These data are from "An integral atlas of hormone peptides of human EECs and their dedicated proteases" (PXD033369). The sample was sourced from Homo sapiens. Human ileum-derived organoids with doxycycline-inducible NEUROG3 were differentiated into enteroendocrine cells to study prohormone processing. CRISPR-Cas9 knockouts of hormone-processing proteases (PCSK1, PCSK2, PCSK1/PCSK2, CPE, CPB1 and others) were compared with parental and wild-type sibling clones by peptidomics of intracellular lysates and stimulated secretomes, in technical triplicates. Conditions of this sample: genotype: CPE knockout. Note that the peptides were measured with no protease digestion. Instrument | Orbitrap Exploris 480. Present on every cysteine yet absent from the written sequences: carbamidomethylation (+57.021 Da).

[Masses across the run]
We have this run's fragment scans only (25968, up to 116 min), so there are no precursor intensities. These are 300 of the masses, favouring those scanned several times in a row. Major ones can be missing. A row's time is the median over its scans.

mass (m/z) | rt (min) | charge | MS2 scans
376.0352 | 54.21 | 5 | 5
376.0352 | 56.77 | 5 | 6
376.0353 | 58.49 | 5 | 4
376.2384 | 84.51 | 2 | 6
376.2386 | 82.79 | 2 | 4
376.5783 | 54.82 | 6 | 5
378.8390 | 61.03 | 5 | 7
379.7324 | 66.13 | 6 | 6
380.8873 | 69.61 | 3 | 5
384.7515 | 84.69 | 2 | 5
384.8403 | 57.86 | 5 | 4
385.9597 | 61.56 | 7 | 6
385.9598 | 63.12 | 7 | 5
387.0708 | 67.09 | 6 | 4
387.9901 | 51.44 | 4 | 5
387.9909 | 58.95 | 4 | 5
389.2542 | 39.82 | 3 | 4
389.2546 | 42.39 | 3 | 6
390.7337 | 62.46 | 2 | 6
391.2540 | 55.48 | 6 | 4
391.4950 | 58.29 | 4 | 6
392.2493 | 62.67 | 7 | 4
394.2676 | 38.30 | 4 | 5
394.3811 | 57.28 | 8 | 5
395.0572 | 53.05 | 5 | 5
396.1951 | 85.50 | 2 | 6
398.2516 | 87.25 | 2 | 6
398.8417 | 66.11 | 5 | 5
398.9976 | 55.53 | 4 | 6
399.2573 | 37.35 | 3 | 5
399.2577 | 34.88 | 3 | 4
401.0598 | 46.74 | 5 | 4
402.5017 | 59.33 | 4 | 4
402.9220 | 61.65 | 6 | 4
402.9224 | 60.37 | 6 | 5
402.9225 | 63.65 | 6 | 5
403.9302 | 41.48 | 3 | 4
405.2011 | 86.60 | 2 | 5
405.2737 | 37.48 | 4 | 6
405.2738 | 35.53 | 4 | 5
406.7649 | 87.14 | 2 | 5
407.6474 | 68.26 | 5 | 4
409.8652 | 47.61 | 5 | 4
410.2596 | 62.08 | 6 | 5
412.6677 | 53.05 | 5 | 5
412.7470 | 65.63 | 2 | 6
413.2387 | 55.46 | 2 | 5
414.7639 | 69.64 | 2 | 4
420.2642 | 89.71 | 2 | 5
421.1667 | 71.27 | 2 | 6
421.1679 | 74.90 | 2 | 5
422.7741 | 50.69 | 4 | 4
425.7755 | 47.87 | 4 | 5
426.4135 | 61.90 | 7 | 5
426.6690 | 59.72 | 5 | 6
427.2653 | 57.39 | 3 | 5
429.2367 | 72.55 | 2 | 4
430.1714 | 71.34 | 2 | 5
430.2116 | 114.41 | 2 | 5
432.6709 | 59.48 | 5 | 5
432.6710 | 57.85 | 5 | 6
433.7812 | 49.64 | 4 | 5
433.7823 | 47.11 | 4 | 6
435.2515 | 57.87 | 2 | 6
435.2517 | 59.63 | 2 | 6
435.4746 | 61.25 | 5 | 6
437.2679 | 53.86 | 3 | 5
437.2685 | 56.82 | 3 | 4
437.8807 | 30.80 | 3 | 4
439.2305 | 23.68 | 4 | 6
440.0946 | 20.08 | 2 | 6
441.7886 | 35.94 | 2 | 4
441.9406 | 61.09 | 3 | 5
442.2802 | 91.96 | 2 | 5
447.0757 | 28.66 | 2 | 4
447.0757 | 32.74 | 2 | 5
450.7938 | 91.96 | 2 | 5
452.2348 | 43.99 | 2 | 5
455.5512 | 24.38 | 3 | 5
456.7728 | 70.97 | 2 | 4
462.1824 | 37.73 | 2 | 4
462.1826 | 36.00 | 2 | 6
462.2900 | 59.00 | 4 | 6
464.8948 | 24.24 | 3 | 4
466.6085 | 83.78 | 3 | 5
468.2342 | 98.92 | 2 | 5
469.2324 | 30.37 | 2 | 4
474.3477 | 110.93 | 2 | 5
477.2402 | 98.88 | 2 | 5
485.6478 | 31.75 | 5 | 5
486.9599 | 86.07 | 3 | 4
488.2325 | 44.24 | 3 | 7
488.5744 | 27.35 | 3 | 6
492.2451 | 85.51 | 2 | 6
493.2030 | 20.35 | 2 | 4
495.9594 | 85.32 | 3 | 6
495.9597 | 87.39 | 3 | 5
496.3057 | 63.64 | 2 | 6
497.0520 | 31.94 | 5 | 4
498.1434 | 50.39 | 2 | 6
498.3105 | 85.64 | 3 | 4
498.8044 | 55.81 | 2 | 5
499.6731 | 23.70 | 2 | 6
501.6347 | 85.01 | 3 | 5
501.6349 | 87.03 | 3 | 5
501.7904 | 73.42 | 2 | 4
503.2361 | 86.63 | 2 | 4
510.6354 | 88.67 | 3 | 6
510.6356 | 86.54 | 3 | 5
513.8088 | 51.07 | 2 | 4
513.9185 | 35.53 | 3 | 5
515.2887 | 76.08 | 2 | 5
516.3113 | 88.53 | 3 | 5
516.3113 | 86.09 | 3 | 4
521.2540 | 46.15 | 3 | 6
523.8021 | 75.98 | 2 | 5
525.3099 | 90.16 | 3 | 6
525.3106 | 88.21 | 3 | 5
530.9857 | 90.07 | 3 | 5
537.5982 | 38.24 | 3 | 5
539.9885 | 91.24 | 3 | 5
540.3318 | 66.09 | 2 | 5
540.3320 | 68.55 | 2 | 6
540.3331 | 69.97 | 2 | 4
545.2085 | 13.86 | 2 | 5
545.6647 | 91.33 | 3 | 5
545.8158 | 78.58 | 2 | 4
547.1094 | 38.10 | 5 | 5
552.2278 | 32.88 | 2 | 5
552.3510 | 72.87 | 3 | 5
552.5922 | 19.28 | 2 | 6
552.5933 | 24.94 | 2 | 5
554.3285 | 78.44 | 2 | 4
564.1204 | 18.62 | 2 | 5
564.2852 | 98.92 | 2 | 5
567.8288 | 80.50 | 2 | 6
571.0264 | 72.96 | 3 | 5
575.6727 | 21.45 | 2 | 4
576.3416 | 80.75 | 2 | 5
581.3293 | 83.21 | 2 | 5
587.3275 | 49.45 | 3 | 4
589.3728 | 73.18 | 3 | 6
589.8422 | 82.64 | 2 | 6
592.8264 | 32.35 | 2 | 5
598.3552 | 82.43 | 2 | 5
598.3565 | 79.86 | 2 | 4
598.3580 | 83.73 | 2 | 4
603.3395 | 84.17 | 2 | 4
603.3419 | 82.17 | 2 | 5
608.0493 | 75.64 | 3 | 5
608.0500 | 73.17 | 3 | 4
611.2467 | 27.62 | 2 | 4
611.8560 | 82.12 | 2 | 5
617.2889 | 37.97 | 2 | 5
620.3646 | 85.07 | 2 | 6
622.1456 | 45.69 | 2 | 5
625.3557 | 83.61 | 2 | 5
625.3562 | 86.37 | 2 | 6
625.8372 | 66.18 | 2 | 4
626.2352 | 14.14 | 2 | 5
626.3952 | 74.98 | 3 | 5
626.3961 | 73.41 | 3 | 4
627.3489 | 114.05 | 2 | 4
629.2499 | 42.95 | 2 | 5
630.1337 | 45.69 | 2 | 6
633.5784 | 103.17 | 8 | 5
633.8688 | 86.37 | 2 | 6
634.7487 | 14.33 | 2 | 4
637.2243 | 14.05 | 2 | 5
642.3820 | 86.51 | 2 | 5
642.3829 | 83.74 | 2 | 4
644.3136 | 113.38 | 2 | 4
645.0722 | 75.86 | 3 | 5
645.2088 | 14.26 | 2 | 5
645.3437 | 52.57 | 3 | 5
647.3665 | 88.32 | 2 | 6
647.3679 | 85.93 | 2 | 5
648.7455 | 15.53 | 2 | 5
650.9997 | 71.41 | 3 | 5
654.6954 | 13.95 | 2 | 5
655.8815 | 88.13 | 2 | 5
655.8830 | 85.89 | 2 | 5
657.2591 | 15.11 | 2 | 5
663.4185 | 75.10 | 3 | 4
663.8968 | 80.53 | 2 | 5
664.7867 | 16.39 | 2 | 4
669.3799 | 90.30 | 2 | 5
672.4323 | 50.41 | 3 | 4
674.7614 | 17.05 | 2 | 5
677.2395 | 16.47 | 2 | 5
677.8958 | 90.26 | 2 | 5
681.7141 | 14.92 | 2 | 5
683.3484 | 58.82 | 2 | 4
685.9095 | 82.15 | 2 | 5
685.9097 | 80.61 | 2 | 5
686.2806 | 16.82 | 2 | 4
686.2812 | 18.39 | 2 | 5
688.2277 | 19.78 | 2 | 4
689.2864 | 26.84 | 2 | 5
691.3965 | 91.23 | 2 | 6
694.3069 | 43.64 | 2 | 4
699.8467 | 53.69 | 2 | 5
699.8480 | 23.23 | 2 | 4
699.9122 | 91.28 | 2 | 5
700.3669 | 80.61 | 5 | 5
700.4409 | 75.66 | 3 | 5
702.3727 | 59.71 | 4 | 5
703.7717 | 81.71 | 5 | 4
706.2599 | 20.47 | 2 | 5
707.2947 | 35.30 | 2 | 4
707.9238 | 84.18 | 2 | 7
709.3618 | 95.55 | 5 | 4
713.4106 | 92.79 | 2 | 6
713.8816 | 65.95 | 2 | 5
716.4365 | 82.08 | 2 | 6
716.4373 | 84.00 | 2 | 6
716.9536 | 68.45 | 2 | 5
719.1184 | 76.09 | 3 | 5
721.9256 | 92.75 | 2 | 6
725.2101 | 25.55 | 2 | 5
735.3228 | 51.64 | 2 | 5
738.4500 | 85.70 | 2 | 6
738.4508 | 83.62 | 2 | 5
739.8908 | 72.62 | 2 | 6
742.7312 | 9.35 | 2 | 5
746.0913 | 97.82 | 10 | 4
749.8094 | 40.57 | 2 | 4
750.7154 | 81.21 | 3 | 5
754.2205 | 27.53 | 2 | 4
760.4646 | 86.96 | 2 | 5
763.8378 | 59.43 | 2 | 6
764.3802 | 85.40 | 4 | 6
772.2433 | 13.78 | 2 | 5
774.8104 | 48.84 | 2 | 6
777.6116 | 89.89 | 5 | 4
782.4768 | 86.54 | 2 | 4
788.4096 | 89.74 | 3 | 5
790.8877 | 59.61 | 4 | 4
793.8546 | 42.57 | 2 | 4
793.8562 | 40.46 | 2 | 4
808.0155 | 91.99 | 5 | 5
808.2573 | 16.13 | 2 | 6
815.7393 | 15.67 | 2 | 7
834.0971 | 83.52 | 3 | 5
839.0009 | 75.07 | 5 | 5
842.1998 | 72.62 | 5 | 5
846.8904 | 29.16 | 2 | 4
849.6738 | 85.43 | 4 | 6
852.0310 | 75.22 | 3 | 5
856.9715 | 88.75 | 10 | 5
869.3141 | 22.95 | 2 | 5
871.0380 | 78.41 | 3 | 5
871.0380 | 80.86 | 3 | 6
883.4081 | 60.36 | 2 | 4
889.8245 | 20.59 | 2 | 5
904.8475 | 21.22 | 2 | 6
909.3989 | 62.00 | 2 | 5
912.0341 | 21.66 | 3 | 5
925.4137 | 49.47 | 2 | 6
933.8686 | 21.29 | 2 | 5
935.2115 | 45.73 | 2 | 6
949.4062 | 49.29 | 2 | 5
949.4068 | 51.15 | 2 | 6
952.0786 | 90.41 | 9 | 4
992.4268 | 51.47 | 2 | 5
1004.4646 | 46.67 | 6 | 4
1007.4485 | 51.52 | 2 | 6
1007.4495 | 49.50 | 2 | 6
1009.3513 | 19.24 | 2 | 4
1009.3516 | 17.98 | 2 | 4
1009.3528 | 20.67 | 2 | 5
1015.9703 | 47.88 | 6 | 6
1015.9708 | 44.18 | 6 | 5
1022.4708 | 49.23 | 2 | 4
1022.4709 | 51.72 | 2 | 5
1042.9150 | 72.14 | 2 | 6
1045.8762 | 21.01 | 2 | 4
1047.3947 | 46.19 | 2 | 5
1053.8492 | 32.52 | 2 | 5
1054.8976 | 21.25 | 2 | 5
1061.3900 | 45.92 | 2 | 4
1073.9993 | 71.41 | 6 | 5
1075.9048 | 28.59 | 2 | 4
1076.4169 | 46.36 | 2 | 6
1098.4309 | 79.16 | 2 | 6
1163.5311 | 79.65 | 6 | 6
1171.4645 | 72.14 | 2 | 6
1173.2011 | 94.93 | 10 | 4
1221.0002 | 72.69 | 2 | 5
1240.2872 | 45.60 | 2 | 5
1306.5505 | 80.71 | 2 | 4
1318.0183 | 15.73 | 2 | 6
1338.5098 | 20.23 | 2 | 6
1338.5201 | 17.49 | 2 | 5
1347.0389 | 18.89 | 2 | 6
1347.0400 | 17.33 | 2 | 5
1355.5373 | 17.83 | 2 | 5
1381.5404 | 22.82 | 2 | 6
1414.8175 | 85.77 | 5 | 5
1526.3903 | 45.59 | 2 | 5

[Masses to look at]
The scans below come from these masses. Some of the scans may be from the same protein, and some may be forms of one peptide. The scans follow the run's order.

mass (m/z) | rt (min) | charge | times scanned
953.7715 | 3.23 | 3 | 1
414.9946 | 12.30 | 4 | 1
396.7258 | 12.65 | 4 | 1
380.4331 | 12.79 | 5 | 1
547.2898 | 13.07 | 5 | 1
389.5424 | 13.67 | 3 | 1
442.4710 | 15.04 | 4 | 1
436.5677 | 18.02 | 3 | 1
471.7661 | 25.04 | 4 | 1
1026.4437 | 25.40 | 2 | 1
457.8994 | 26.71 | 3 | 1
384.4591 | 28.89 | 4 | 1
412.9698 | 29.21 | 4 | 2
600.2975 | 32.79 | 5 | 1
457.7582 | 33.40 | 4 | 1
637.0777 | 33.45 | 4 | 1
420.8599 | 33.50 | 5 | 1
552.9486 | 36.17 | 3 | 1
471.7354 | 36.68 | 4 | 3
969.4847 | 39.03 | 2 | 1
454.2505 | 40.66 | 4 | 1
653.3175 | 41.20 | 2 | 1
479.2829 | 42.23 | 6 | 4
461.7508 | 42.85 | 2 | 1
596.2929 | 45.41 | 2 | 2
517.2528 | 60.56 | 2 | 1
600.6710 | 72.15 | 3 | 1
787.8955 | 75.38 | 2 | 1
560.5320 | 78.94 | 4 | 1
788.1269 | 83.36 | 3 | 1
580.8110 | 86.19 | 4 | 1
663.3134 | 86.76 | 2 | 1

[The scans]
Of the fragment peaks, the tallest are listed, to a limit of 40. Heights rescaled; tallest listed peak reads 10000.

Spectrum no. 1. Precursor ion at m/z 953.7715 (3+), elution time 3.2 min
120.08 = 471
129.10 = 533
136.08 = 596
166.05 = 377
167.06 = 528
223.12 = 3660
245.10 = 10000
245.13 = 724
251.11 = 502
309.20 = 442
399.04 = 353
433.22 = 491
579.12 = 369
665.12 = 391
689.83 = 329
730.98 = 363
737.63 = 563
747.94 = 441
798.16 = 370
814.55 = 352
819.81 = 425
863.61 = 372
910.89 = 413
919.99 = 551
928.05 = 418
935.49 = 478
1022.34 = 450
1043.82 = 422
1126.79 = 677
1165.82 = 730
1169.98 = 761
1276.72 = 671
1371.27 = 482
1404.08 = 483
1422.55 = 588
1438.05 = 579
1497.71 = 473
Assignments: none
Proposed sequence: no confident match

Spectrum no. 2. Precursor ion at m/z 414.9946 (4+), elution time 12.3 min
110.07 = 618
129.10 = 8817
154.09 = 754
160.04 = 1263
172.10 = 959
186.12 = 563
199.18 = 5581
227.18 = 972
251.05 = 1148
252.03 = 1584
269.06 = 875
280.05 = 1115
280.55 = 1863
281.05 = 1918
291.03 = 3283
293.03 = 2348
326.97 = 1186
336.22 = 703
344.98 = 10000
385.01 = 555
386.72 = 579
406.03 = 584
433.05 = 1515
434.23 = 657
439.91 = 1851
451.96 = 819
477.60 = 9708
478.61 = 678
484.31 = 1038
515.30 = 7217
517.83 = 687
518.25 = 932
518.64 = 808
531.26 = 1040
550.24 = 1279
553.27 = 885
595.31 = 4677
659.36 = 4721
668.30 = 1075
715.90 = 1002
Assignments:
y4 553.27
y5 +D 668.30
y9++ 531.26
y10++ +K 595.31
y11++ +K 659.36
y11+++ 439.91
y12++ +I 715.90
y12+++ 477.60
y13+++ +I 515.30
y13++++ 386.72
b2 +II 227.18
a2 199.18
internal KG 186.12
H immonium 110.07
Proposed sequence: IIIKKGHAKDSQRY
Estimated confidence: 0.99

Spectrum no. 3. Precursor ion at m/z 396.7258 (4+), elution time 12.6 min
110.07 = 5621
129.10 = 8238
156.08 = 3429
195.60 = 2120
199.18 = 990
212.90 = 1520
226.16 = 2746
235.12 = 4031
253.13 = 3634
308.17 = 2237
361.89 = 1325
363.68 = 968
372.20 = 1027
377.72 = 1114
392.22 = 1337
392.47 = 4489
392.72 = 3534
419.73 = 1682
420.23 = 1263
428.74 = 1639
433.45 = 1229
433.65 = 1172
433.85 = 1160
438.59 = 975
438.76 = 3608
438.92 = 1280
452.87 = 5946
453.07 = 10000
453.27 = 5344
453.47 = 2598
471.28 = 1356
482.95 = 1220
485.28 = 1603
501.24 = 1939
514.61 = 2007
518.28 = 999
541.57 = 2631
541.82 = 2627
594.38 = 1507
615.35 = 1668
Assignments:
y1 +H 156.08
y2 +P 253.13
y3++ +H 195.60
y4 +K 518.28
y5 +P 615.35
y5++ 308.17
y9+++ 361.89
b3 +TRN 372.20
b4 +E 501.24
b7++ +NKL 428.74
b8++ +L 485.28
y2-H2O 235.12
b6-NH3++ 363.68
b7-H2O++ 419.73
b7-NH3++ 420.23
precursor-H2O++++ 392.22
precursor-NH3++++ 392.47
H immonium 110.07
precursor-NH3++++ M+1 392.72
Proposed sequence: TRNENKLLPKHPH
Estimated confidence: 0.99

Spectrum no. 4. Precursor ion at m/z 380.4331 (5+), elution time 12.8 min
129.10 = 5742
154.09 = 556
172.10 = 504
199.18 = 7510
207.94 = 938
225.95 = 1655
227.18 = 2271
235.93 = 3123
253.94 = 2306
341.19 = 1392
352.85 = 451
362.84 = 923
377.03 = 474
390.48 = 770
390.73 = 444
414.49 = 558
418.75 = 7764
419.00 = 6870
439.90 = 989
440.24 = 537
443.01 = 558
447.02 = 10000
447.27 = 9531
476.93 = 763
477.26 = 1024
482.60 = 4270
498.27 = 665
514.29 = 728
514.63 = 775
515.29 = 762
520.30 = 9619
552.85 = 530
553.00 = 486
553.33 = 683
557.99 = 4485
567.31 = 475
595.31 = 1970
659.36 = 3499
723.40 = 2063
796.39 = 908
Relative to scan 2, this peptide measures about 241.18 Da heavier. Recurring here: that scan's b2. Shifted by that mass, divided by the ion's charge: scan 2's y11+++ to 520.30 (y13+++ here), y12+++ to 557.99 (y14+++ here).
Assignments:
y5++ 341.19
y6 +D 796.39
y8++ +AK 498.27
y10++ +GH 595.31
y11++ +K 659.36
y11+++ 439.90
y12++ +K 723.40
y12+++ 482.60
y13+++ +I 520.30
y14+++ +I 557.99
b2 +II 227.18
y1-H2O 129.10
a2 199.18
precursor-NH3^5 377.03
Proposed sequence: IIIIKKGHAKDSQRYK
Estimated confidence: 0.99

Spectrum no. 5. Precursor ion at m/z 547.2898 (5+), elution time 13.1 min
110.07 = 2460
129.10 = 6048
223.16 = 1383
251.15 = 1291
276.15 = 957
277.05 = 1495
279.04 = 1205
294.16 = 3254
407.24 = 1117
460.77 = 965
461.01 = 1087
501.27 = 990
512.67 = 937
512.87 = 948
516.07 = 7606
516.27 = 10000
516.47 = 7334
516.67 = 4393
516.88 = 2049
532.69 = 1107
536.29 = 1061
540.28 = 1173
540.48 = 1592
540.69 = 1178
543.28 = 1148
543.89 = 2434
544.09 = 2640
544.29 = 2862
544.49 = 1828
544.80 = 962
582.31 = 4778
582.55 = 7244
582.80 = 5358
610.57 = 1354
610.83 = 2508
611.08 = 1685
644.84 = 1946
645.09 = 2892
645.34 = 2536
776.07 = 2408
Assignments:
y9++ 544.80
y19+++ 776.07
y21^5 +HI 516.07
b3 +GVH 294.16
b4 +I 407.24
y9-NH3++ 536.29
b3-H2O 276.15
a2 129.10
precursor-NH3^5 543.89
H immonium 110.07
y21^5 M+1 516.27
y21^5 M+2 516.47
y21^5 M+3 516.67
precursor-NH3^5 M+1 544.09
precursor-NH3^5 M+2 544.29
precursor-NH3^5 M+3 544.49
Proposed sequence: GVHIPNCDKKGFYKKKQCRPSKG
Estimated confidence: 0.60

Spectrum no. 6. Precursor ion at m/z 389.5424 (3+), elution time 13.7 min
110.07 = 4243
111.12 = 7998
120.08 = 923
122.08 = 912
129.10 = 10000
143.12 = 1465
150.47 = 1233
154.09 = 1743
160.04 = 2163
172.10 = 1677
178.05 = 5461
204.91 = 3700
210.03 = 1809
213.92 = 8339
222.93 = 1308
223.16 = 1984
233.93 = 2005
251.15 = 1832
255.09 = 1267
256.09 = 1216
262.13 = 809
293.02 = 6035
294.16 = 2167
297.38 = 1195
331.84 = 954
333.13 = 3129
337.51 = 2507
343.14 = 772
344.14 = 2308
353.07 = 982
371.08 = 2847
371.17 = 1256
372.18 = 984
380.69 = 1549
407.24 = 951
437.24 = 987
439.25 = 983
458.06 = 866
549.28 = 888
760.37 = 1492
Assignments:
y4 549.28
y6 +PN 760.37
y6++ 380.69
y7++ +I 437.24
y8+++ +H 337.51
b3 +GVH 294.16
b4 +I 407.24
y6-NH3++ 372.18
a2 129.10
H immonium 110.07
Proposed sequence: GVHIPNCDKK-[-0.9840]
Estimated confidence: 0.90

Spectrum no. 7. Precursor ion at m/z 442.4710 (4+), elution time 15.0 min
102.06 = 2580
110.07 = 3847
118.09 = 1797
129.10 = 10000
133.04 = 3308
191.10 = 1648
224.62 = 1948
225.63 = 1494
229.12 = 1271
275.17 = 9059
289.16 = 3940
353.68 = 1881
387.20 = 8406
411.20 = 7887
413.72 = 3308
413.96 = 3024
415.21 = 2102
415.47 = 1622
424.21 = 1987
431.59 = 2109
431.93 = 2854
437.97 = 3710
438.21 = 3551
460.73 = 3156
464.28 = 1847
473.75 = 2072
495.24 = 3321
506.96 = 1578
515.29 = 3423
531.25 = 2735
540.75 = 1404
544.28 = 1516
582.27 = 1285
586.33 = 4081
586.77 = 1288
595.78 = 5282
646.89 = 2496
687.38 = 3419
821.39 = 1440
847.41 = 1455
Assignments:
y3 +PRD 387.20
y4 +K 515.29
y5 +A 586.33
y6 +T 687.38
y7 +C 847.41
y7++ 424.21
y8++ +V 473.75
y9++ +D 531.25
y10++ +E 595.78
b3++ +HRS 191.10
b5++ +PV 289.16
b6++ +E 353.68
b7 +D 821.39
b7++ 411.20
b8++ +V 460.73
b9++ +C 540.75
y10-H2O++ 586.77
b10-H2O++ 582.27
precursor-H2O++++ 437.97
precursor-NH3++++ 438.21
internal VE 229.12
E immonium 102.06
H immonium 110.07
C(cam) immonium 133.04
Proposed sequence: HRSPVEDVCTAKPRD
Estimated confidence: 0.99

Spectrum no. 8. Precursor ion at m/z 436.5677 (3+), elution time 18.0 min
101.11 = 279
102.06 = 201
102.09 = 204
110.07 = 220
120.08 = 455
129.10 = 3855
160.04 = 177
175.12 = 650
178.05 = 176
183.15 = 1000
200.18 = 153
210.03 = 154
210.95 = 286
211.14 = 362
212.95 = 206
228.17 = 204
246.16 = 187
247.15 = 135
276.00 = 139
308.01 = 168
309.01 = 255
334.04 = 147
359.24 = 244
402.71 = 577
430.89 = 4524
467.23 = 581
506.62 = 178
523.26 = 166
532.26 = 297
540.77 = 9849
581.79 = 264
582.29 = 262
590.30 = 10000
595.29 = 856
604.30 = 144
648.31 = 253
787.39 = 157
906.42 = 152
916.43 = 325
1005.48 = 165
Assignments:
y1 +R 175.12
y2 +A 246.16
y3 +L 359.24
y5 +CE 648.31
y6++ +R 402.71
y7++ +E 467.23
y8++ +F 540.77
y9++ +V 590.30
b2 +KV 228.17
y6-NH3 787.39
y7-NH3 916.43
y8-NH3++ 532.26
y9-NH3++ 581.79
b2-NH3 211.14
b8-NH3++ 523.26
a1 101.11
a2 200.18
precursor-NH3+++ 430.89
internal VF 247.15
E immonium 102.06
F immonium 120.08
Proposed sequence: KVFERCELAR
Estimated confidence: 0.99

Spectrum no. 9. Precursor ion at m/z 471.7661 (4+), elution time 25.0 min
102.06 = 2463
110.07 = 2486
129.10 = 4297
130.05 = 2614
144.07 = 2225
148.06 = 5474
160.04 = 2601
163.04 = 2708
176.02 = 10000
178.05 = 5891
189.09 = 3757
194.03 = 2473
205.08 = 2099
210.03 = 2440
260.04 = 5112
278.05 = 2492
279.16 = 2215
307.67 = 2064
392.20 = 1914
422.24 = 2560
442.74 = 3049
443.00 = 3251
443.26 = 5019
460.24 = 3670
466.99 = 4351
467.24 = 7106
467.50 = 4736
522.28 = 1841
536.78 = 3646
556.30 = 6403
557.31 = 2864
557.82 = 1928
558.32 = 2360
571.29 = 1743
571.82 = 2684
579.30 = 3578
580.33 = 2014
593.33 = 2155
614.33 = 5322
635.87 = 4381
Assignments:
y2 +EG 205.08
y5 +PVR 557.31
y5++ 279.16
y6 +G 614.33
y6++ 307.67
b9++ 522.28
b10++ +V 571.82
b11++ +K 635.87
b12+++ +G 443.26
a2 189.09
E immonium 102.06
Proposed sequence: DTSRSIIRNVKGPVREG
Estimated confidence: 0.90

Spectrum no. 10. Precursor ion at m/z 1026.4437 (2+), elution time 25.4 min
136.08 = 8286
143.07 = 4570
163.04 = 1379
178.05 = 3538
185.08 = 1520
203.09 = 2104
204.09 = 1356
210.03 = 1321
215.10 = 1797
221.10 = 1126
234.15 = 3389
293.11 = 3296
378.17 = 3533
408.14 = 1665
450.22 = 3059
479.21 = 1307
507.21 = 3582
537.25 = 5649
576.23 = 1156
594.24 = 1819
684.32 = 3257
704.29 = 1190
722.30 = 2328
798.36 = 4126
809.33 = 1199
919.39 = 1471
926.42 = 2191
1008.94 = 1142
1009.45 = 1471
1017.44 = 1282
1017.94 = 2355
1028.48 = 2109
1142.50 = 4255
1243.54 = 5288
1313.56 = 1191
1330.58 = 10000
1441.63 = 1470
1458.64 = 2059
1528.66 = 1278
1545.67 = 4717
Assignments:
y2 +SK 234.15
y4 +SE 450.22
y5 +S 537.25
y6 +F 684.32
y7 +N 798.36
y8 +Q 926.42
y10 +DT 1142.50
y11 +T 1243.54
y12 +S 1330.58
y13 +Q 1458.64
y14 +S 1545.67
y16++ +YE 919.39
b2 +VD 215.10
b3 +Y 378.17
b4 +E 507.21
b5 +S 594.24
b6 +Q 722.30
b7 +S 809.33
y9-H2O 1009.45
y12-NH3 1313.56
b5-H2O 576.23
b6-H2O 704.29
a4 479.21
precursor-H2O++ 1017.44
internal YE 293.11
internal DYE 408.14
Y immonium 136.08
precursor-H2O++ M+1 1017.94
Proposed sequence: VDYESQSTDTQNFSSESK
Estimated confidence: 0.99

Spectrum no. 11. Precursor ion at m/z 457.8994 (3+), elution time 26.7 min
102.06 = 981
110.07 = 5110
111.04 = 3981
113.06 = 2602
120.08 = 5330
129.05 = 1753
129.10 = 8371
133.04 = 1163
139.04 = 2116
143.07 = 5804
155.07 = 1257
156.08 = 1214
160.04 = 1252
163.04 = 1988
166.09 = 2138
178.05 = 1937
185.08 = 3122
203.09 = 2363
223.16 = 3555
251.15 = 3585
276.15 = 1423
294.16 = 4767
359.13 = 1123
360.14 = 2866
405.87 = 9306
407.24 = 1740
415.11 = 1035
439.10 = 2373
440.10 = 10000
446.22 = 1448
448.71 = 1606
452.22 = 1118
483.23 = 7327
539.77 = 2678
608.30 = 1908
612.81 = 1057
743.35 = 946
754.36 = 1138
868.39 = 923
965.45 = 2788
Against scan 6, the neutral mass is about 205.07 Da heavier. Shared peaks include that scan's b3 and b4. Shifted by that mass, divided by the ion's charge: scan 6's y4 to 754.36 (y6 here), y6 to 965.45 (y8 here), y6++ to 483.23 (y8++ here), y7++ to 539.77 (y9++ here), y8+++ to 405.87 (y10+++ here).
Assignments:
y1 +F 166.09
y6 754.36
y7 +N 868.39
y8 +P 965.45
y8++ 483.23
y9++ +I 539.77
y10++ +H 608.30
y10+++ 405.87
b3 +GVH 294.16
b4 +I 407.24
b3-H2O 276.15
a2 129.10
precursor-NH3+++ 452.22
internal PNCDKK 743.35
H immonium 110.07
F immonium 120.08
C(cam) immonium 133.04
Proposed sequence: GVHIPNCDKKGF
Estimated confidence: 0.99

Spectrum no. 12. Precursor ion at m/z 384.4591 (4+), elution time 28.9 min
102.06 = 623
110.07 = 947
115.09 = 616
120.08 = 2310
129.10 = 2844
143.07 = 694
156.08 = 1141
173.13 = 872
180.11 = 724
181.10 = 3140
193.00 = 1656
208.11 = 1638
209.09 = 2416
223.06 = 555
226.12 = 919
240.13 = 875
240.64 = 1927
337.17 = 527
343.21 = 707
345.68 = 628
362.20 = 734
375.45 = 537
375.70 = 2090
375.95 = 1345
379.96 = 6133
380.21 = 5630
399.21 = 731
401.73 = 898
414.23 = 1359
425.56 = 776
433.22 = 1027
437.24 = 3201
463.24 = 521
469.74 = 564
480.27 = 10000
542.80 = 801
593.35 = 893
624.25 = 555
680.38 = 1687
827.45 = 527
Assignments:
y1 +H 156.08
y4 +PRA 480.27
y4++ 240.64
y5 +I 593.35
y6 +S 680.38
y7 +F 827.45
y7++ 414.23
y9++ +KE 542.80
y9+++ 362.20
y11+++ +PQ 437.24
b2 +QP 226.12
y4-NH3 463.24
y8-H2O++ 469.74
b2-H2O 208.11
b2-NH3 209.09
b4-H2O 433.22
b6-H2O++ 345.68
precursor-H2O++++ 379.96
precursor-NH3++++ 380.21
E immonium 102.06
H immonium 110.07
F immonium 120.08
Proposed sequence: QPPQKEFSIPRAH
Estimated confidence: 0.99

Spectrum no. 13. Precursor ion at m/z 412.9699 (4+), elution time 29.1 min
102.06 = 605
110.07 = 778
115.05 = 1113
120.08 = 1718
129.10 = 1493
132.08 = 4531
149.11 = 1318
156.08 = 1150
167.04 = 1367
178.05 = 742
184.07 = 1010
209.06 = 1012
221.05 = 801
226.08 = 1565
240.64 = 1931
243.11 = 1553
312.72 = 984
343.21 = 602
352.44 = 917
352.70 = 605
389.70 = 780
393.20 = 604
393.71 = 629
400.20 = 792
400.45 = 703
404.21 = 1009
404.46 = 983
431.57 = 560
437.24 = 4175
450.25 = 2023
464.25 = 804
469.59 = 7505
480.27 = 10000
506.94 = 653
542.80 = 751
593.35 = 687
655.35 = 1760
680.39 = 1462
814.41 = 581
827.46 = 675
Compared with scan 12, this peptide measures about 114.04 Da heavier. Shared peaks include that scan's y1, y4, y4++, y5, y6, y7, y9++ and y11+++.
Assignments:
y1 +H 156.08
y4 +PRA 480.27
y4++ 240.64
y5 +I 593.35
y6 +S 680.39
y7 +F 827.46
y9++ +KE 542.80
y11++ +PQ 655.35
y11+++ 437.24
y12+++ +P 469.59
y12++++ 352.44
b2 +NQ 243.11
b2-NH3 226.08
E immonium 102.06
H immonium 110.07
F immonium 120.08
y12++++ M+1 352.70
Proposed sequence: NQPPQKEFSIPRAH
Estimated confidence: 0.99

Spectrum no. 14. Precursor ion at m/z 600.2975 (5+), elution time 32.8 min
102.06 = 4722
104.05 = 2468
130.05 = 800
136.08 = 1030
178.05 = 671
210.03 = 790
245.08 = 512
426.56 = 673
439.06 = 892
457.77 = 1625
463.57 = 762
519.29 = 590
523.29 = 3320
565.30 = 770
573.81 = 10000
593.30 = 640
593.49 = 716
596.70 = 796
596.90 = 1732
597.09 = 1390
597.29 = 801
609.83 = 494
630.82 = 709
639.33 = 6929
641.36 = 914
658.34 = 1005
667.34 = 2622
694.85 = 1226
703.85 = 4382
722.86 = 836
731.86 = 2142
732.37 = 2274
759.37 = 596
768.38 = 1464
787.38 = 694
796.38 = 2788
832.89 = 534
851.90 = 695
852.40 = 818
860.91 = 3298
Assignments:
y7++ 457.77
y8++ +M 523.29
y9++ +T 573.81
y10++ +M 639.33
y10+++ 426.56
y11++ +E 703.85
y12++ +E 768.38
y13++ +E 832.89
b5 641.36
b10++ 609.83
b11++ +D 667.34
b12++ +E 731.86
b13++ +E 796.38
b14++ +E 860.91
y1-NH3 130.05
y9-NH3++ 565.30
y10-NH3++ 630.82
y11-H2O++ 694.85
y12-H2O++ 759.37
b9-H2O++ 519.29
b11-H2O++ 658.34
b12-H2O++ 722.86
b13-H2O++ 787.38
b14-H2O++ 851.90
b14-NH3++ 852.40
a1 102.06
internal DE 245.08
M immonium 104.05
Y immonium 136.08
b12++ M+1 732.37
Proposed sequence: ELRIETKGQYDEEEMTMQQAKRRQ
Estimated confidence: 0.90

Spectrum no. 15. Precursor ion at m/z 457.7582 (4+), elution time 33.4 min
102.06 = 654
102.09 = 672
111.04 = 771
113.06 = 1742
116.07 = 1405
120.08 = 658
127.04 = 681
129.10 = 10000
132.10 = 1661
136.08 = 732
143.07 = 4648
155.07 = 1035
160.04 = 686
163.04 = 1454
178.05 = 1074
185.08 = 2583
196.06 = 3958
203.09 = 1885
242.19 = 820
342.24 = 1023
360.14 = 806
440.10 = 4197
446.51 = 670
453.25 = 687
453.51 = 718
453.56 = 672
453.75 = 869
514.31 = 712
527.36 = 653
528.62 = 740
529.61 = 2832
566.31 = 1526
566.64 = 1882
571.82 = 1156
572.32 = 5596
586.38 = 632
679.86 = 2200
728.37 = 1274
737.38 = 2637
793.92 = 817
Assignments:
y1 +L 132.10
y3 +PL 342.24
y5 +GK 527.36
y9++ 514.31
y10++ +D 571.82
y12++ +SE 679.86
y13++ +D 737.38
y14++ +L 793.92
y14+++ 529.61
y15+++ +K 572.32
b2 +IK 242.19
b12+++ 453.56
b14+++ +KP 528.62
b15+++ +L 566.31
y13-H2O++ 728.37
precursor-H2O++++ 453.25
E immonium 102.06
b15+++ M+1 566.64
Proposed sequence: IKLDSEDKDKEGKPLL
Estimated confidence: 0.99

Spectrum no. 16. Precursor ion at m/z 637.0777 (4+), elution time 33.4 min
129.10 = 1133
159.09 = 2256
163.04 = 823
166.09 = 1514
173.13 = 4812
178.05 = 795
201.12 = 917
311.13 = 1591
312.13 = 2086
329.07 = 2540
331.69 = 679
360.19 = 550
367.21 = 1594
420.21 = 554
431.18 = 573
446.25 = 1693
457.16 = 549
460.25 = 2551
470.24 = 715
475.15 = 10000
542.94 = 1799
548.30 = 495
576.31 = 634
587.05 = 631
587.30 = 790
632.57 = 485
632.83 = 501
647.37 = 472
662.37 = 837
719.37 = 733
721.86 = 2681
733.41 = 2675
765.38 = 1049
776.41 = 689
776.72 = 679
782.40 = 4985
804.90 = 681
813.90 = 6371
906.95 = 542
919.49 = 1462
Assignments:
y4 420.21
y5 +K 548.30
y6 +V 647.37
y8++ +YE 470.24
y12++ 721.86
y13++ +S 765.38
y14++ +P 813.90
y14+++ 542.94
y15++ +W 906.95
y20+++ 782.40
y20++++ 587.05
b2 +SI 201.12
b6 662.37
b6++ 331.69
b7 +A 733.41
b7++ 367.21
b8 +W 919.49
b8++ 460.25
y14-H2O++ 804.90
a2 173.13
precursor-H2O++++ 632.57
precursor-NH3++++ 632.83
internal PRAHAW 719.37
W immonium 159.09
y20++++ M+1 587.30
Proposed sequence: SIPRAHAWPSPYKDYEVKKEGS
Estimated confidence: 0.99

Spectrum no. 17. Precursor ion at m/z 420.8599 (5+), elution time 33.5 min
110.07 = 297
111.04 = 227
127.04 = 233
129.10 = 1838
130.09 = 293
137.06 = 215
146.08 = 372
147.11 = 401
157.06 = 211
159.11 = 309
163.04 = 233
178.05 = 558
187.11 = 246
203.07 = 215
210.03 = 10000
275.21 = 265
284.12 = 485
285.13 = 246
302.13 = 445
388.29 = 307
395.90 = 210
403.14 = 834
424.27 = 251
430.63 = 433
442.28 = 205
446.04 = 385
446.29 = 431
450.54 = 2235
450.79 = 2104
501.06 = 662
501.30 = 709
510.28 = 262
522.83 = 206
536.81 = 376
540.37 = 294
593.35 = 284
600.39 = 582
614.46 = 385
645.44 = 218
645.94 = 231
Assignments:
y1 +K 147.11
y2 +K 275.21
y3 +I 388.29
y5 +II 614.46
y9++ 540.37
y11++ +PL 645.44
y11+++ 430.63
y15+++ 600.39
b2 +VS 187.11
b3 +D 302.13
y1-H2O 129.10
y1-NH3 130.09
b3-H2O 284.12
a2 159.11
H immonium 110.07
y11++ M+1 645.94
Proposed sequence: VSDPKFHPLHSKIIIIKK
Estimated confidence: 0.90

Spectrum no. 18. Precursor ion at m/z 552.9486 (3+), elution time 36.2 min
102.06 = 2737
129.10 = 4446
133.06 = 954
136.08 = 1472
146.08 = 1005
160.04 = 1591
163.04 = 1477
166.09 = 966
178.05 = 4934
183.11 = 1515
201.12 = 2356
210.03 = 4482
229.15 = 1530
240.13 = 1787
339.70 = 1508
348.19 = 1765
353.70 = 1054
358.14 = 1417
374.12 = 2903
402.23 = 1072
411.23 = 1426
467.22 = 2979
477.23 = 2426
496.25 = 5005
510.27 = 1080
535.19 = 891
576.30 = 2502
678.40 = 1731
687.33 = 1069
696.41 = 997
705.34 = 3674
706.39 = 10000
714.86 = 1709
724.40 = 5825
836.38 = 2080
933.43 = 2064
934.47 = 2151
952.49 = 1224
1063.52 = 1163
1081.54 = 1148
Assignments:
y3 +KNS 348.19
y4 +E 477.23
y5 +V 576.30
y6 +E 705.34
y7 +M 836.38
y8 +P 933.43
y8++ 467.22
y12++ 714.86
b6 724.40
b7++ +P 411.23
b8 +M 952.49
b9 +E 1081.54
y3-NH3++ 166.09
y6-H2O 687.33
b4-H2O 496.25
b6-H2O 706.39
b6-H2O++ 353.70
b7-H2O++ 402.23
b9-H2O 1063.52
a1 102.06
a2 201.12
a6 696.41
internal PME 358.14
Proposed sequence: EVERPLPMEVEKNS
Estimated confidence: 0.99

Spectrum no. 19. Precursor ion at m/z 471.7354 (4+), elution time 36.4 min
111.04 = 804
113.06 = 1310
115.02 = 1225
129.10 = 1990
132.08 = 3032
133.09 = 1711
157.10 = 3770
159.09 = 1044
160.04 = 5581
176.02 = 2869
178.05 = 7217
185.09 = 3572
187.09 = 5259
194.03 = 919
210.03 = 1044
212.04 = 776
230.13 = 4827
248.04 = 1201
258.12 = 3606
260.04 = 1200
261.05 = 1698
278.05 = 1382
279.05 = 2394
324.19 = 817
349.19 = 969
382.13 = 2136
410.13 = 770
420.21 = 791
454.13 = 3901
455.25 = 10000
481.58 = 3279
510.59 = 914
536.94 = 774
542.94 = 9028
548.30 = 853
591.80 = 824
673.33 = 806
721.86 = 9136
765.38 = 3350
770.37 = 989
Relative to scan 16, the neutral mass is about 661.37 Da lighter. The peaks in common include that scan's y4, y5, y12++, y13++ and y14+++. Shifted by that mass: scan 16's b8 to 258.12 (b2 here).
Assignments:
y4 420.21
y5 +K 548.30
y6++ +V 324.19
y10++ 591.80
y11++ +Y 673.33
y12++ +P 721.86
y12+++ 481.58
y13++ +S 765.38
y13+++ 510.59
y14+++ +P 542.94
b2 +AW 258.12
a2 230.13
W immonium 159.09
Proposed sequence: AWPSPYKDYEVKKEGS
Estimated confidence: 0.99

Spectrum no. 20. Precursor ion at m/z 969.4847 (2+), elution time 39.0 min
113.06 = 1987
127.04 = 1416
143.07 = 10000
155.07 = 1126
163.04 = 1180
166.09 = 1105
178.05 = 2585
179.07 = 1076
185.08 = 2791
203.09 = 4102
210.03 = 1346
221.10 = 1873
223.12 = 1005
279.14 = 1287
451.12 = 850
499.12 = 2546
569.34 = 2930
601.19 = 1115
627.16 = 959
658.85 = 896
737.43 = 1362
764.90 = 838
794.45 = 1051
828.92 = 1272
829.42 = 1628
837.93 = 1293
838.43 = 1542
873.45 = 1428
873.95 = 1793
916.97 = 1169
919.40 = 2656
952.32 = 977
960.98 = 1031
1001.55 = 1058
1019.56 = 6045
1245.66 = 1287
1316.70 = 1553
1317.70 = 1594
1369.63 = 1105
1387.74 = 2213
Assignments:
y10 919.40
y16 1369.63
b5 569.34
b7 +PA 737.43
b8 +G 794.45
b11 +PGA 1019.56
b13 +PE 1245.66
b14 +A 1316.70
b14++ 658.85
b15 +A 1387.74
b18++ +GTE 837.93
b19++ +A 873.45
b20++ +S 916.97
b11-H2O 1001.55
b17-NH3++ 764.90
b18-H2O++ 828.92
b18-NH3++ 829.42
precursor-NH3++ 960.98
b18++ M+1 838.43
b19++ M+1 873.95
b14 M+1 1317.70
Proposed sequence: EGLLRPAGPGAPEAAGTEASS
Estimated confidence: 0.99

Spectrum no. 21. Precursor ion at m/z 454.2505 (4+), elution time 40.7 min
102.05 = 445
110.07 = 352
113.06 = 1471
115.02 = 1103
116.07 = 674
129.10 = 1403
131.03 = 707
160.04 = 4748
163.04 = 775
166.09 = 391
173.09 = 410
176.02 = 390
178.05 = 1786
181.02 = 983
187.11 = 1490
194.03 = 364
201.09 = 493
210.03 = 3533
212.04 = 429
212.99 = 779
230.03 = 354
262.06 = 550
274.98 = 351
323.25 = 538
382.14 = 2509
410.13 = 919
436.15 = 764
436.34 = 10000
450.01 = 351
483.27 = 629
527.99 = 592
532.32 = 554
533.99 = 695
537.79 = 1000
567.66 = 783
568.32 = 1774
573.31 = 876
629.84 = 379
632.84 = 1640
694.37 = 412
Assignments:
y10++ 537.79
y11++ +A 573.31
y12++ +L 629.84
y13++ +E 694.37
b2 +AE 201.09
y1-H2O 102.05
y2-NH3++ 116.07
a2 173.09
Proposed sequence: AEILELAGNAARDNKKT
Estimated confidence: 0.90

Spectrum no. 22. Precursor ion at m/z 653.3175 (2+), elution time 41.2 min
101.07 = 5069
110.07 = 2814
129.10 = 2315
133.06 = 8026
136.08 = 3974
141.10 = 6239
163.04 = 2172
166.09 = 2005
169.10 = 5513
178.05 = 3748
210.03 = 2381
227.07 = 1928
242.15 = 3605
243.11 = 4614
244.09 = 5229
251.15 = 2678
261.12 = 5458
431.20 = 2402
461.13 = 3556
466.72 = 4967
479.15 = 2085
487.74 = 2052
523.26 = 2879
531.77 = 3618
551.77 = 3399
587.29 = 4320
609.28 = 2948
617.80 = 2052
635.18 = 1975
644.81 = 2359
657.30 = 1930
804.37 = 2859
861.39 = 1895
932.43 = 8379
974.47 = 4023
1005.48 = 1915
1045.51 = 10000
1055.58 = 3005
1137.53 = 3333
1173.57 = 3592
Assignments:
y1 +N 133.06
y2 +Q 261.12
y8 974.47
y8++ 487.74
y9 +Y 1137.53
y10++ +P 617.80
b2 +AP 169.10
b6 657.30
b7 +F 804.37
b8 +Q 932.43
b8++ 466.72
b9 +L 1045.51
b9++ 523.26
b10 +Q 1173.57
b10++ 587.29
y2-H2O 243.11
y2-NH3 244.09
y10-NH3++ 609.28
a2 141.10
precursor-NH3++ 644.81
internal QL 242.15
Q immonium 101.07
H immonium 110.07
Y immonium 136.08
Proposed sequence: APYSTHFQLQN
Estimated confidence: 0.99

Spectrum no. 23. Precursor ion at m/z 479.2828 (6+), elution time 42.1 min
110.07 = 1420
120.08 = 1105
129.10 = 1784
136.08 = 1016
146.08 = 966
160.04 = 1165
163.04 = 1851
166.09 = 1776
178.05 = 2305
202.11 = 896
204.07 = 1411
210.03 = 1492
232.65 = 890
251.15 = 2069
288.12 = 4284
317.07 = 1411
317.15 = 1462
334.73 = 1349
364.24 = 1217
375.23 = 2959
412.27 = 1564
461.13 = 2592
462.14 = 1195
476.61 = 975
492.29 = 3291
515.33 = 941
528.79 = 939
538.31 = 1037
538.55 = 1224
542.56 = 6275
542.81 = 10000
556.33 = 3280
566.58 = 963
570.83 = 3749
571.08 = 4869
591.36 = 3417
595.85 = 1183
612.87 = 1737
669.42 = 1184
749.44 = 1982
Assignments:
y4 515.33
y6 +PH 749.44
y6++ 375.23
y9++ +PKH 556.33
y10++ +L 612.87
y11++ +L 669.42
b2 +LH 251.15
b3 +L 364.24
b4 +Q 492.29
b5 +V 591.36
H immonium 110.07
Proposed sequence: LHLQVLSTRNENKLLPKHPHLVRQ
Estimated confidence: 0.90

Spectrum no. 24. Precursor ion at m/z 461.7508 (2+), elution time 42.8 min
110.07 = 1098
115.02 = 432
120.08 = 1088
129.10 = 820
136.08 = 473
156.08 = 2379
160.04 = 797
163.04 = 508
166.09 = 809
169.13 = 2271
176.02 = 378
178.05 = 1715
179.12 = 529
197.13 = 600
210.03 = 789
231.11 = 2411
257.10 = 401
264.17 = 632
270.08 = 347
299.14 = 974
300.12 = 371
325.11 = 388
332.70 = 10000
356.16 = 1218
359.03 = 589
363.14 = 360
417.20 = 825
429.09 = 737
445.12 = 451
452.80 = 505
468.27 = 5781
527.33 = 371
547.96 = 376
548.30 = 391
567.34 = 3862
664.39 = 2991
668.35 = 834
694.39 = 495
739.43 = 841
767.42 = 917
Assignments:
y1 +H 156.08
y4 +GRV 468.27
y5 +V 567.34
y6 +P 664.39
y6++ 332.70
b3 +[-17.0265]-QFP 356.16
b6 +VGR 668.35
b7 +V 767.42
a2 231.11
a7 739.43
internal PV-CO 169.13
internal PV 197.13
H immonium 110.07
F immonium 120.08
Proposed sequence: [-17.0265]-QFPVGRVH
Estimated confidence: 0.99

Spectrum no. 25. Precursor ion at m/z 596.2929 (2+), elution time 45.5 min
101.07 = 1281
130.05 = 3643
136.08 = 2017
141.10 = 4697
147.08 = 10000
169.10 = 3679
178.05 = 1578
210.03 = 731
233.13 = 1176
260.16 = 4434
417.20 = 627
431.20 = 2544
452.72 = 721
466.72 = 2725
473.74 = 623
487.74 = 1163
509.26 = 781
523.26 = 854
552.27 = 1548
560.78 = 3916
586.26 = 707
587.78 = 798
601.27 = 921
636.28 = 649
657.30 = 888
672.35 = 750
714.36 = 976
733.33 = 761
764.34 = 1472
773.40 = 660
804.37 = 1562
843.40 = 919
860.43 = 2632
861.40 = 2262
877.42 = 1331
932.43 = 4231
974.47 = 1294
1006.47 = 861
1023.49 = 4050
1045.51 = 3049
Against scan 22, the neutral mass is about 114.05 Da lighter. Recurring here: scan 22's b2, b6, b7, b8, b8++, b9 and b9++. Shifted by that mass, divided by the ion's charge: scan 22's y2 to 147.08 (y1 here), y8 to 860.43 (y7 here), y9 to 1023.49 (y8 here), y10++ to 560.78 (y9++ here).
Assignments:
y1 +Q 147.08
y2 +L 260.16
y5 +HFQ 672.35
y6 +T 773.40
y7 +S 860.43
y8 +Y 1023.49
y9++ +P 560.78
b2 +AP 169.10
b6 657.30
b7 +F 804.37
b8 +Q 932.43
b8++ 466.72
b9 +L 1045.51
b9++ 523.26
y1-NH3 130.05
y7-NH3 843.40
y8-NH3 1006.47
y9-NH3++ 552.27
a2 141.10
precursor-NH3++ 587.78
internal PYSTH 586.26
internal PYSTHF 733.33
Q immonium 101.07
Y immonium 136.08
Proposed sequence: APYSTHFQLQ
Estimated confidence: 0.99

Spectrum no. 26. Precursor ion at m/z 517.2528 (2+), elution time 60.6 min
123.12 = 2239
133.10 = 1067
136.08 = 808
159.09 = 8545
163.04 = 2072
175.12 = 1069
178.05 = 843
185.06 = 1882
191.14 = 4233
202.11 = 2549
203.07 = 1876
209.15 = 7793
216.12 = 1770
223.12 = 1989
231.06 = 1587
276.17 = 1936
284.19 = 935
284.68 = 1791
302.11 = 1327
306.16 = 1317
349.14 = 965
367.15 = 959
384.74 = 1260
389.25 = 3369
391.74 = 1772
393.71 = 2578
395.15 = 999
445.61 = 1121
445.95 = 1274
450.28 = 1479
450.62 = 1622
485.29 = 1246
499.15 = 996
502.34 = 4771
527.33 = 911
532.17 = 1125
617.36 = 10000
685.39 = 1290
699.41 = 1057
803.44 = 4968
Assignments:
y1 +R 175.12
y2 +T 276.17
y3 +I 389.25
y4 +L 502.34
y5 +D 617.36
y6 +W 803.44
b2 +DD 231.06
b4 +WD 532.17
y6-NH3++ 393.71
a2 203.07
internal DW 302.11
W immonium 159.09
Proposed sequence: DDWDLITR
Estimated confidence: 0.99

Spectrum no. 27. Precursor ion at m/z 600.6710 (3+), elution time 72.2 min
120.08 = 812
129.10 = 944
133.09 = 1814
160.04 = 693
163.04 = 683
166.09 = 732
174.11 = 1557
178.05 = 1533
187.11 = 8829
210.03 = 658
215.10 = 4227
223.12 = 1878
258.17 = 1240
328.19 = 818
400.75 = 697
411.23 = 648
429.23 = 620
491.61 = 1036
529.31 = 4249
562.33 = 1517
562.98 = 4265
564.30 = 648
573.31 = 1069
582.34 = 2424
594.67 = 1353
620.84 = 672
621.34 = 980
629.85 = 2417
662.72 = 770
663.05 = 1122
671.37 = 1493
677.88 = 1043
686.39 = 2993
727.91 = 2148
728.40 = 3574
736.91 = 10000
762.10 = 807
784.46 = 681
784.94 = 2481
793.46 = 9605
Assignments:
y4++ 258.17
y6++ +RE 400.75
y9++ +ESE 573.31
y10++ +L 629.85
y11++ +L 686.39
y12++ +T 736.91
y12+++ 491.61
y13++ +L 793.46
y13+++ 529.31
y14+++ +V 562.33
b2 +DV 215.10
b3 +L 328.19
b4 +T 429.23
y9-H2O++ 564.30
y10-H2O++ 620.84
y10-NH3++ 621.34
y11-NH3++ 677.88
y12-H2O++ 727.91
y12-NH3++ 728.40
y13-NH3++ 784.94
b4-H2O 411.23
a2 187.11
precursor-H2O+++ 594.67
Proposed sequence: DVLTLLESEREARRL
Estimated confidence: 0.99

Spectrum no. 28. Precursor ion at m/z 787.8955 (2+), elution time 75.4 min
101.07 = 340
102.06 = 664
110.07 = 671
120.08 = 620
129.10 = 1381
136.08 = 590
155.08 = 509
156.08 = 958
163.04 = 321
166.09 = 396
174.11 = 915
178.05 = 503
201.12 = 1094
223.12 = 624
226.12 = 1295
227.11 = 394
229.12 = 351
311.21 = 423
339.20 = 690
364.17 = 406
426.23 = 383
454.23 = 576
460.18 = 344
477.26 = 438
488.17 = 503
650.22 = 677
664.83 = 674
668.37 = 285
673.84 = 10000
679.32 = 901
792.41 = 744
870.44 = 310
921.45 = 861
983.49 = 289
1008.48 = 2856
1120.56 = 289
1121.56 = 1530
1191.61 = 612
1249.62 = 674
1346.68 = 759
Assignments:
y1 +H 156.08
y2 +A 227.11
y3 +H 364.17
y4 +L 477.26
y6 +SD 679.32
y7 +L 792.41
y8 +E 921.45
y9 +S 1008.48
y10 +L 1121.56
y12 +GA 1249.62
y13 +P 1346.68
y13++ 673.84
b2 +DL 229.12
b5 +PGA 454.23
y13-H2O++ 664.83
a2 201.12
a5 426.23
internal PG 155.08
internal PGA 226.12
internal LPGA 339.20
E immonium 102.06
H immonium 110.07
Proposed sequence: DLPGALSELSDLHAH
Estimated confidence: 0.99

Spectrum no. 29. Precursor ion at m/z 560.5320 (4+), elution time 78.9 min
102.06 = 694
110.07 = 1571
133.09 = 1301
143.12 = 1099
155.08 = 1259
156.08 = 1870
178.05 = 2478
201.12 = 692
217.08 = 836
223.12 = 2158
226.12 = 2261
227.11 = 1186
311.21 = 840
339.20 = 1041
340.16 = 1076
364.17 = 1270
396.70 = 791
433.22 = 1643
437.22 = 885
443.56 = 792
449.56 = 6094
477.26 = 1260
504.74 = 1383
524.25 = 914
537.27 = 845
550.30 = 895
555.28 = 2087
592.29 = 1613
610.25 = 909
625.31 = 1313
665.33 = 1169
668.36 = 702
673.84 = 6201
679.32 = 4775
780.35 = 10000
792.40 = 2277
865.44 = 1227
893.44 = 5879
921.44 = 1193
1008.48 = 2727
Relative to scan 28, the neutral mass is about 664.32 Da heavier. Shared peaks include scan 28's y2, y3, y4, y6, y7, y8, y9 and y13++. Moved by the same mass: that scan's b2 to 893.44 (b8 here).
Assignments:
y1 +H 156.08
y2 +A 227.11
y3 +H 364.17
y4 +L 477.26
y5 +D 592.29
y6 +S 679.32
y6++ 340.16
y7 +L 792.40
y7++ 396.70
y8 +E 921.44
y9 +S 1008.48
y9++ 504.74
y12++ +GAL 625.31
y13++ +P 673.84
y13+++ 449.56
b4 437.22
b5 +L 550.30
b6 +D 665.33
b7 +D 780.35
b8 +L 893.44
a2 143.12
a8 865.44
internal PG 155.08
internal LS 201.12
internal SE 217.08
internal PGA 226.12
internal LPGA 339.20
internal PGALSE 555.28
E immonium 102.06
H immonium 110.07
Proposed sequence: AVEHLDDLPGALSELSDLHAH
Estimated confidence: 0.99

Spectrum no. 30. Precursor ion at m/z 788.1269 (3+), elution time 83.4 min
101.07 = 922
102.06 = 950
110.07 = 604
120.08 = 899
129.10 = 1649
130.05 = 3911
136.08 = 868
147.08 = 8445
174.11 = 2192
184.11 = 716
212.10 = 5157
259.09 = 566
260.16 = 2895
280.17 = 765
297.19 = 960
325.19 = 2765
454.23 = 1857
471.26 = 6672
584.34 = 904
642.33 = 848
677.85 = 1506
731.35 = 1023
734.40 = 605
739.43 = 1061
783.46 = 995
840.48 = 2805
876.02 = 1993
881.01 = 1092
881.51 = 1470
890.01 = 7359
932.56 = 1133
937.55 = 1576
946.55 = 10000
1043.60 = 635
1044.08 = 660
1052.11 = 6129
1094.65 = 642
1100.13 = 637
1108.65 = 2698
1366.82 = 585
Assignments:
y1 +Q 147.08
y2 +I 260.16
y4 +PN 471.26
y5 +L 584.34
b2 +EE 259.09
b7 840.48
b12 1366.82
b14++ +AQ 783.46
b17++ +GGV 890.01
b18++ +L 946.55
b20++ +PN 1052.11
b21++ +I 1108.65
y1-NH3 130.05
y4-NH3 454.23
b17-H2O++ 881.01
b17-NH3++ 881.51
b18-H2O++ 937.55
b20-NH3++ 1043.60
b21-NH3++ 1100.13
a1 102.06
internal PN-CO 184.11
internal PN 212.10
internal LPN 325.19
Q immonium 101.07
Proposed sequence: EELNKLLGRVTIAQGGVLPNIQ
Estimated confidence: 0.90

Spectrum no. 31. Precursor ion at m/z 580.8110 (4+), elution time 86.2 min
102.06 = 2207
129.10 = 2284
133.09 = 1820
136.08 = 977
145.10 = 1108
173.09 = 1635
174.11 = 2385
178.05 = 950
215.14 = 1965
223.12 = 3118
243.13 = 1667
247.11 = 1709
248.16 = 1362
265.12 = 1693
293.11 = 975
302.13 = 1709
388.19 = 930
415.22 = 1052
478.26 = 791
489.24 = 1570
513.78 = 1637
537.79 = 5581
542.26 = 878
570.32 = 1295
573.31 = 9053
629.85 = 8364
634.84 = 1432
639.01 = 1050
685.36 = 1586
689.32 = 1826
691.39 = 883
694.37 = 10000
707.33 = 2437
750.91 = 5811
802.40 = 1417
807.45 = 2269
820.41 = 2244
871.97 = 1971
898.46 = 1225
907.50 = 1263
Compared with scan 21, the neutral mass is about 506.24 Da heavier. Shared peaks include that scan's y10++, y11++, y12++ and y13++. Moved by the same mass: that scan's b2 to 707.33 (b6 here).
Assignments:
y2 +KT 248.16
y10++ 537.79
y11++ +A 573.31
y12++ +L 629.85
y13++ +E 694.37
y14++ +L 750.91
y15++ +I 807.45
y16++ +E 871.97
y17++ +A 907.50
y18+++ +T 639.01
b2 +EY 293.11
b6 707.33
b7 +I 820.41
y13-H2O++ 685.36
b3-H2O 388.19
b4-H2O 489.24
b6-H2O 689.32
b7-H2O 802.40
a1 102.06
a2 265.12
internal TA-CO 145.10
internal TA 173.09
internal LT 215.14
internal EI 243.13
internal TAE 302.13
internal LTAE 415.22
Y immonium 136.08
Proposed sequence: EYLTAEILELAGNAARDNKKT
Estimated confidence: 0.99

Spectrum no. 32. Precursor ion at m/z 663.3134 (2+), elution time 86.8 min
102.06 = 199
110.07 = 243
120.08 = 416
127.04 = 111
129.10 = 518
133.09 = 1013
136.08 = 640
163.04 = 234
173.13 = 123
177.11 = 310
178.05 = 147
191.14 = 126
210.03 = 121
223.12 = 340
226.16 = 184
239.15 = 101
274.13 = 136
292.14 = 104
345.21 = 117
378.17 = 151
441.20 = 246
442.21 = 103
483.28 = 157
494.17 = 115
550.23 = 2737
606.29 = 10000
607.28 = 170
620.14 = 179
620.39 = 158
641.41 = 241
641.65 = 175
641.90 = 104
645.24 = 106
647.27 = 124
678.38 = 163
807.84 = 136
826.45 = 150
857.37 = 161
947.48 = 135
Assignments: none
Proposed sequence: no confident match

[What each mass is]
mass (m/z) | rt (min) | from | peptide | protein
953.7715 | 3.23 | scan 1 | not assigned | -
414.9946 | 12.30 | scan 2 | IIIKKGHAKDSQRY | IGFBP3
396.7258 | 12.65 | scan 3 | TRNENKLLPKHPH | DSG2
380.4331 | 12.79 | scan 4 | IIIIKKGHAKDSQRYK | IGFBP3
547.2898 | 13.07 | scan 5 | GVHIPNCDKKGFYKKKQCRPSKG (uncertain) | IGFBP3, if the peptide is right
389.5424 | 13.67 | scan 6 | GVHIPNCDKK-[-0.9840] | IGFBP3
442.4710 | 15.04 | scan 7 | HRSPVEDVCTAKPRD | SERPINC1 of Bos taurus, a contaminant
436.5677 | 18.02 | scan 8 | KVFERCELAR | LYZ
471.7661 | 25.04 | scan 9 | DTSRSIIRNVKGPVREG | RPS28
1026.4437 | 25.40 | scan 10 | VDYESQSTDTQNFSSESK | IGFBP3
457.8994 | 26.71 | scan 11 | GVHIPNCDKKGF | IGFBP3
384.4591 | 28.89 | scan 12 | QPPQKEFSIPRAH | GPRC5A
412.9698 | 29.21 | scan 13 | NQPPQKEFSIPRAH | GPRC5A
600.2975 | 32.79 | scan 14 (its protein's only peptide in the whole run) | ELRIETKGQYDEEEMTMQQAKRRQ | DSG3 (rests on one peptide)
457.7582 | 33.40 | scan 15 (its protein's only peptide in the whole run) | IKLDSEDKDKEGKPLL | EEF2 (rests on one peptide)
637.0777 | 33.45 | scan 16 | SIPRAHAWPSPYKDYEVKKEGS | GPRC5A
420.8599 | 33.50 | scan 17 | VSDPKFHPLHSKIIIIKK | IGFBP3
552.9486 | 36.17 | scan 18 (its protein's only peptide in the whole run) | EVERPLPMEVEKNS | HDGF (rests on one peptide)
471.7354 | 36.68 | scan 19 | AWPSPYKDYEVKKEGS | GPRC5A
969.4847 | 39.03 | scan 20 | EGLLRPAGPGAPEAAGTEASS | EIF3B
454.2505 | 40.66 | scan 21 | AEILELAGNAARDNKKT | H2AC7 (or a close relative)
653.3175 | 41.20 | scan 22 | APYSTHFQLQN | GPRC5A
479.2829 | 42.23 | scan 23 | LHLQVLSTRNENKLLPKHPHLVRQ | DSG2
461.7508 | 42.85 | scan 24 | [-17.0265]-QFPVGRVH | H2AC7 (or a close relative)
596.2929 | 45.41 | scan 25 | APYSTHFQLQ | GPRC5A
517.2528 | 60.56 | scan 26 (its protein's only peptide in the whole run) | DDWDLITR | MORF4L1 (rests on one peptide)
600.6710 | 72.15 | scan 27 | DVLTLLESEREARRL | RPS28
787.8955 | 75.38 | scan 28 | DLPGALSELSDLHAH | HBA of Bos taurus (or a close relative), a contaminant
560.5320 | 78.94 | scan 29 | AVEHLDDLPGALSELSDLHAH | HBA of Bos taurus (or a close relative), a contaminant
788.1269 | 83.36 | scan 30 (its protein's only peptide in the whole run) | EELNKLLGRVTIAQGGVLPNIQ | H2AC4 (or a close relative) (rests on one peptide)
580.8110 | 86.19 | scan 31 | EYLTAEILELAGNAARDNKKT | H2AC7 (or a close relative)
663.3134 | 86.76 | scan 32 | not assigned | -

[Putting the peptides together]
- Scans 2, 4, 6, 10, 11 and 17: 6 peptides of Insulin-like growth factor-binding protein 3 (IGFBP3, P17936). These scans cover residues 160-205 and 234-245 of its 291 residues. Scan 5 may belong here too.
- Scans 3 and 23: 2 peptides of Desmoglein-2 (DSG2, Q14126). These scans cover residues 24-47 of its 1118 residues.
- Scans 9 and 27: 2 peptides of Small ribosomal subunit protein eS28 (RPS28, P62857). These scans cover residues 37-68 of its 69 residues.
- Scans 12, 13, 16, 19, 22 and 25: 6 peptides of Retinoic acid-induced protein 3 (GPRC5A, Q8NFJ5). These scans cover residues 318-357 of its 357 residues.
- Scans 21, 24 and 31: 3 peptides of Histone H2A type 1-D (H2AC7, P20671). These scans cover residues 25-32 and 57-77 of its 130 residues. Each could also come from a close relative.
- Scans 28 and 29: 2 peptides of Hemoglobin subunit alpha (HBA, P01966, Bos taurus), a common contaminant. These scans cover residues 70-90 of its 142 residues.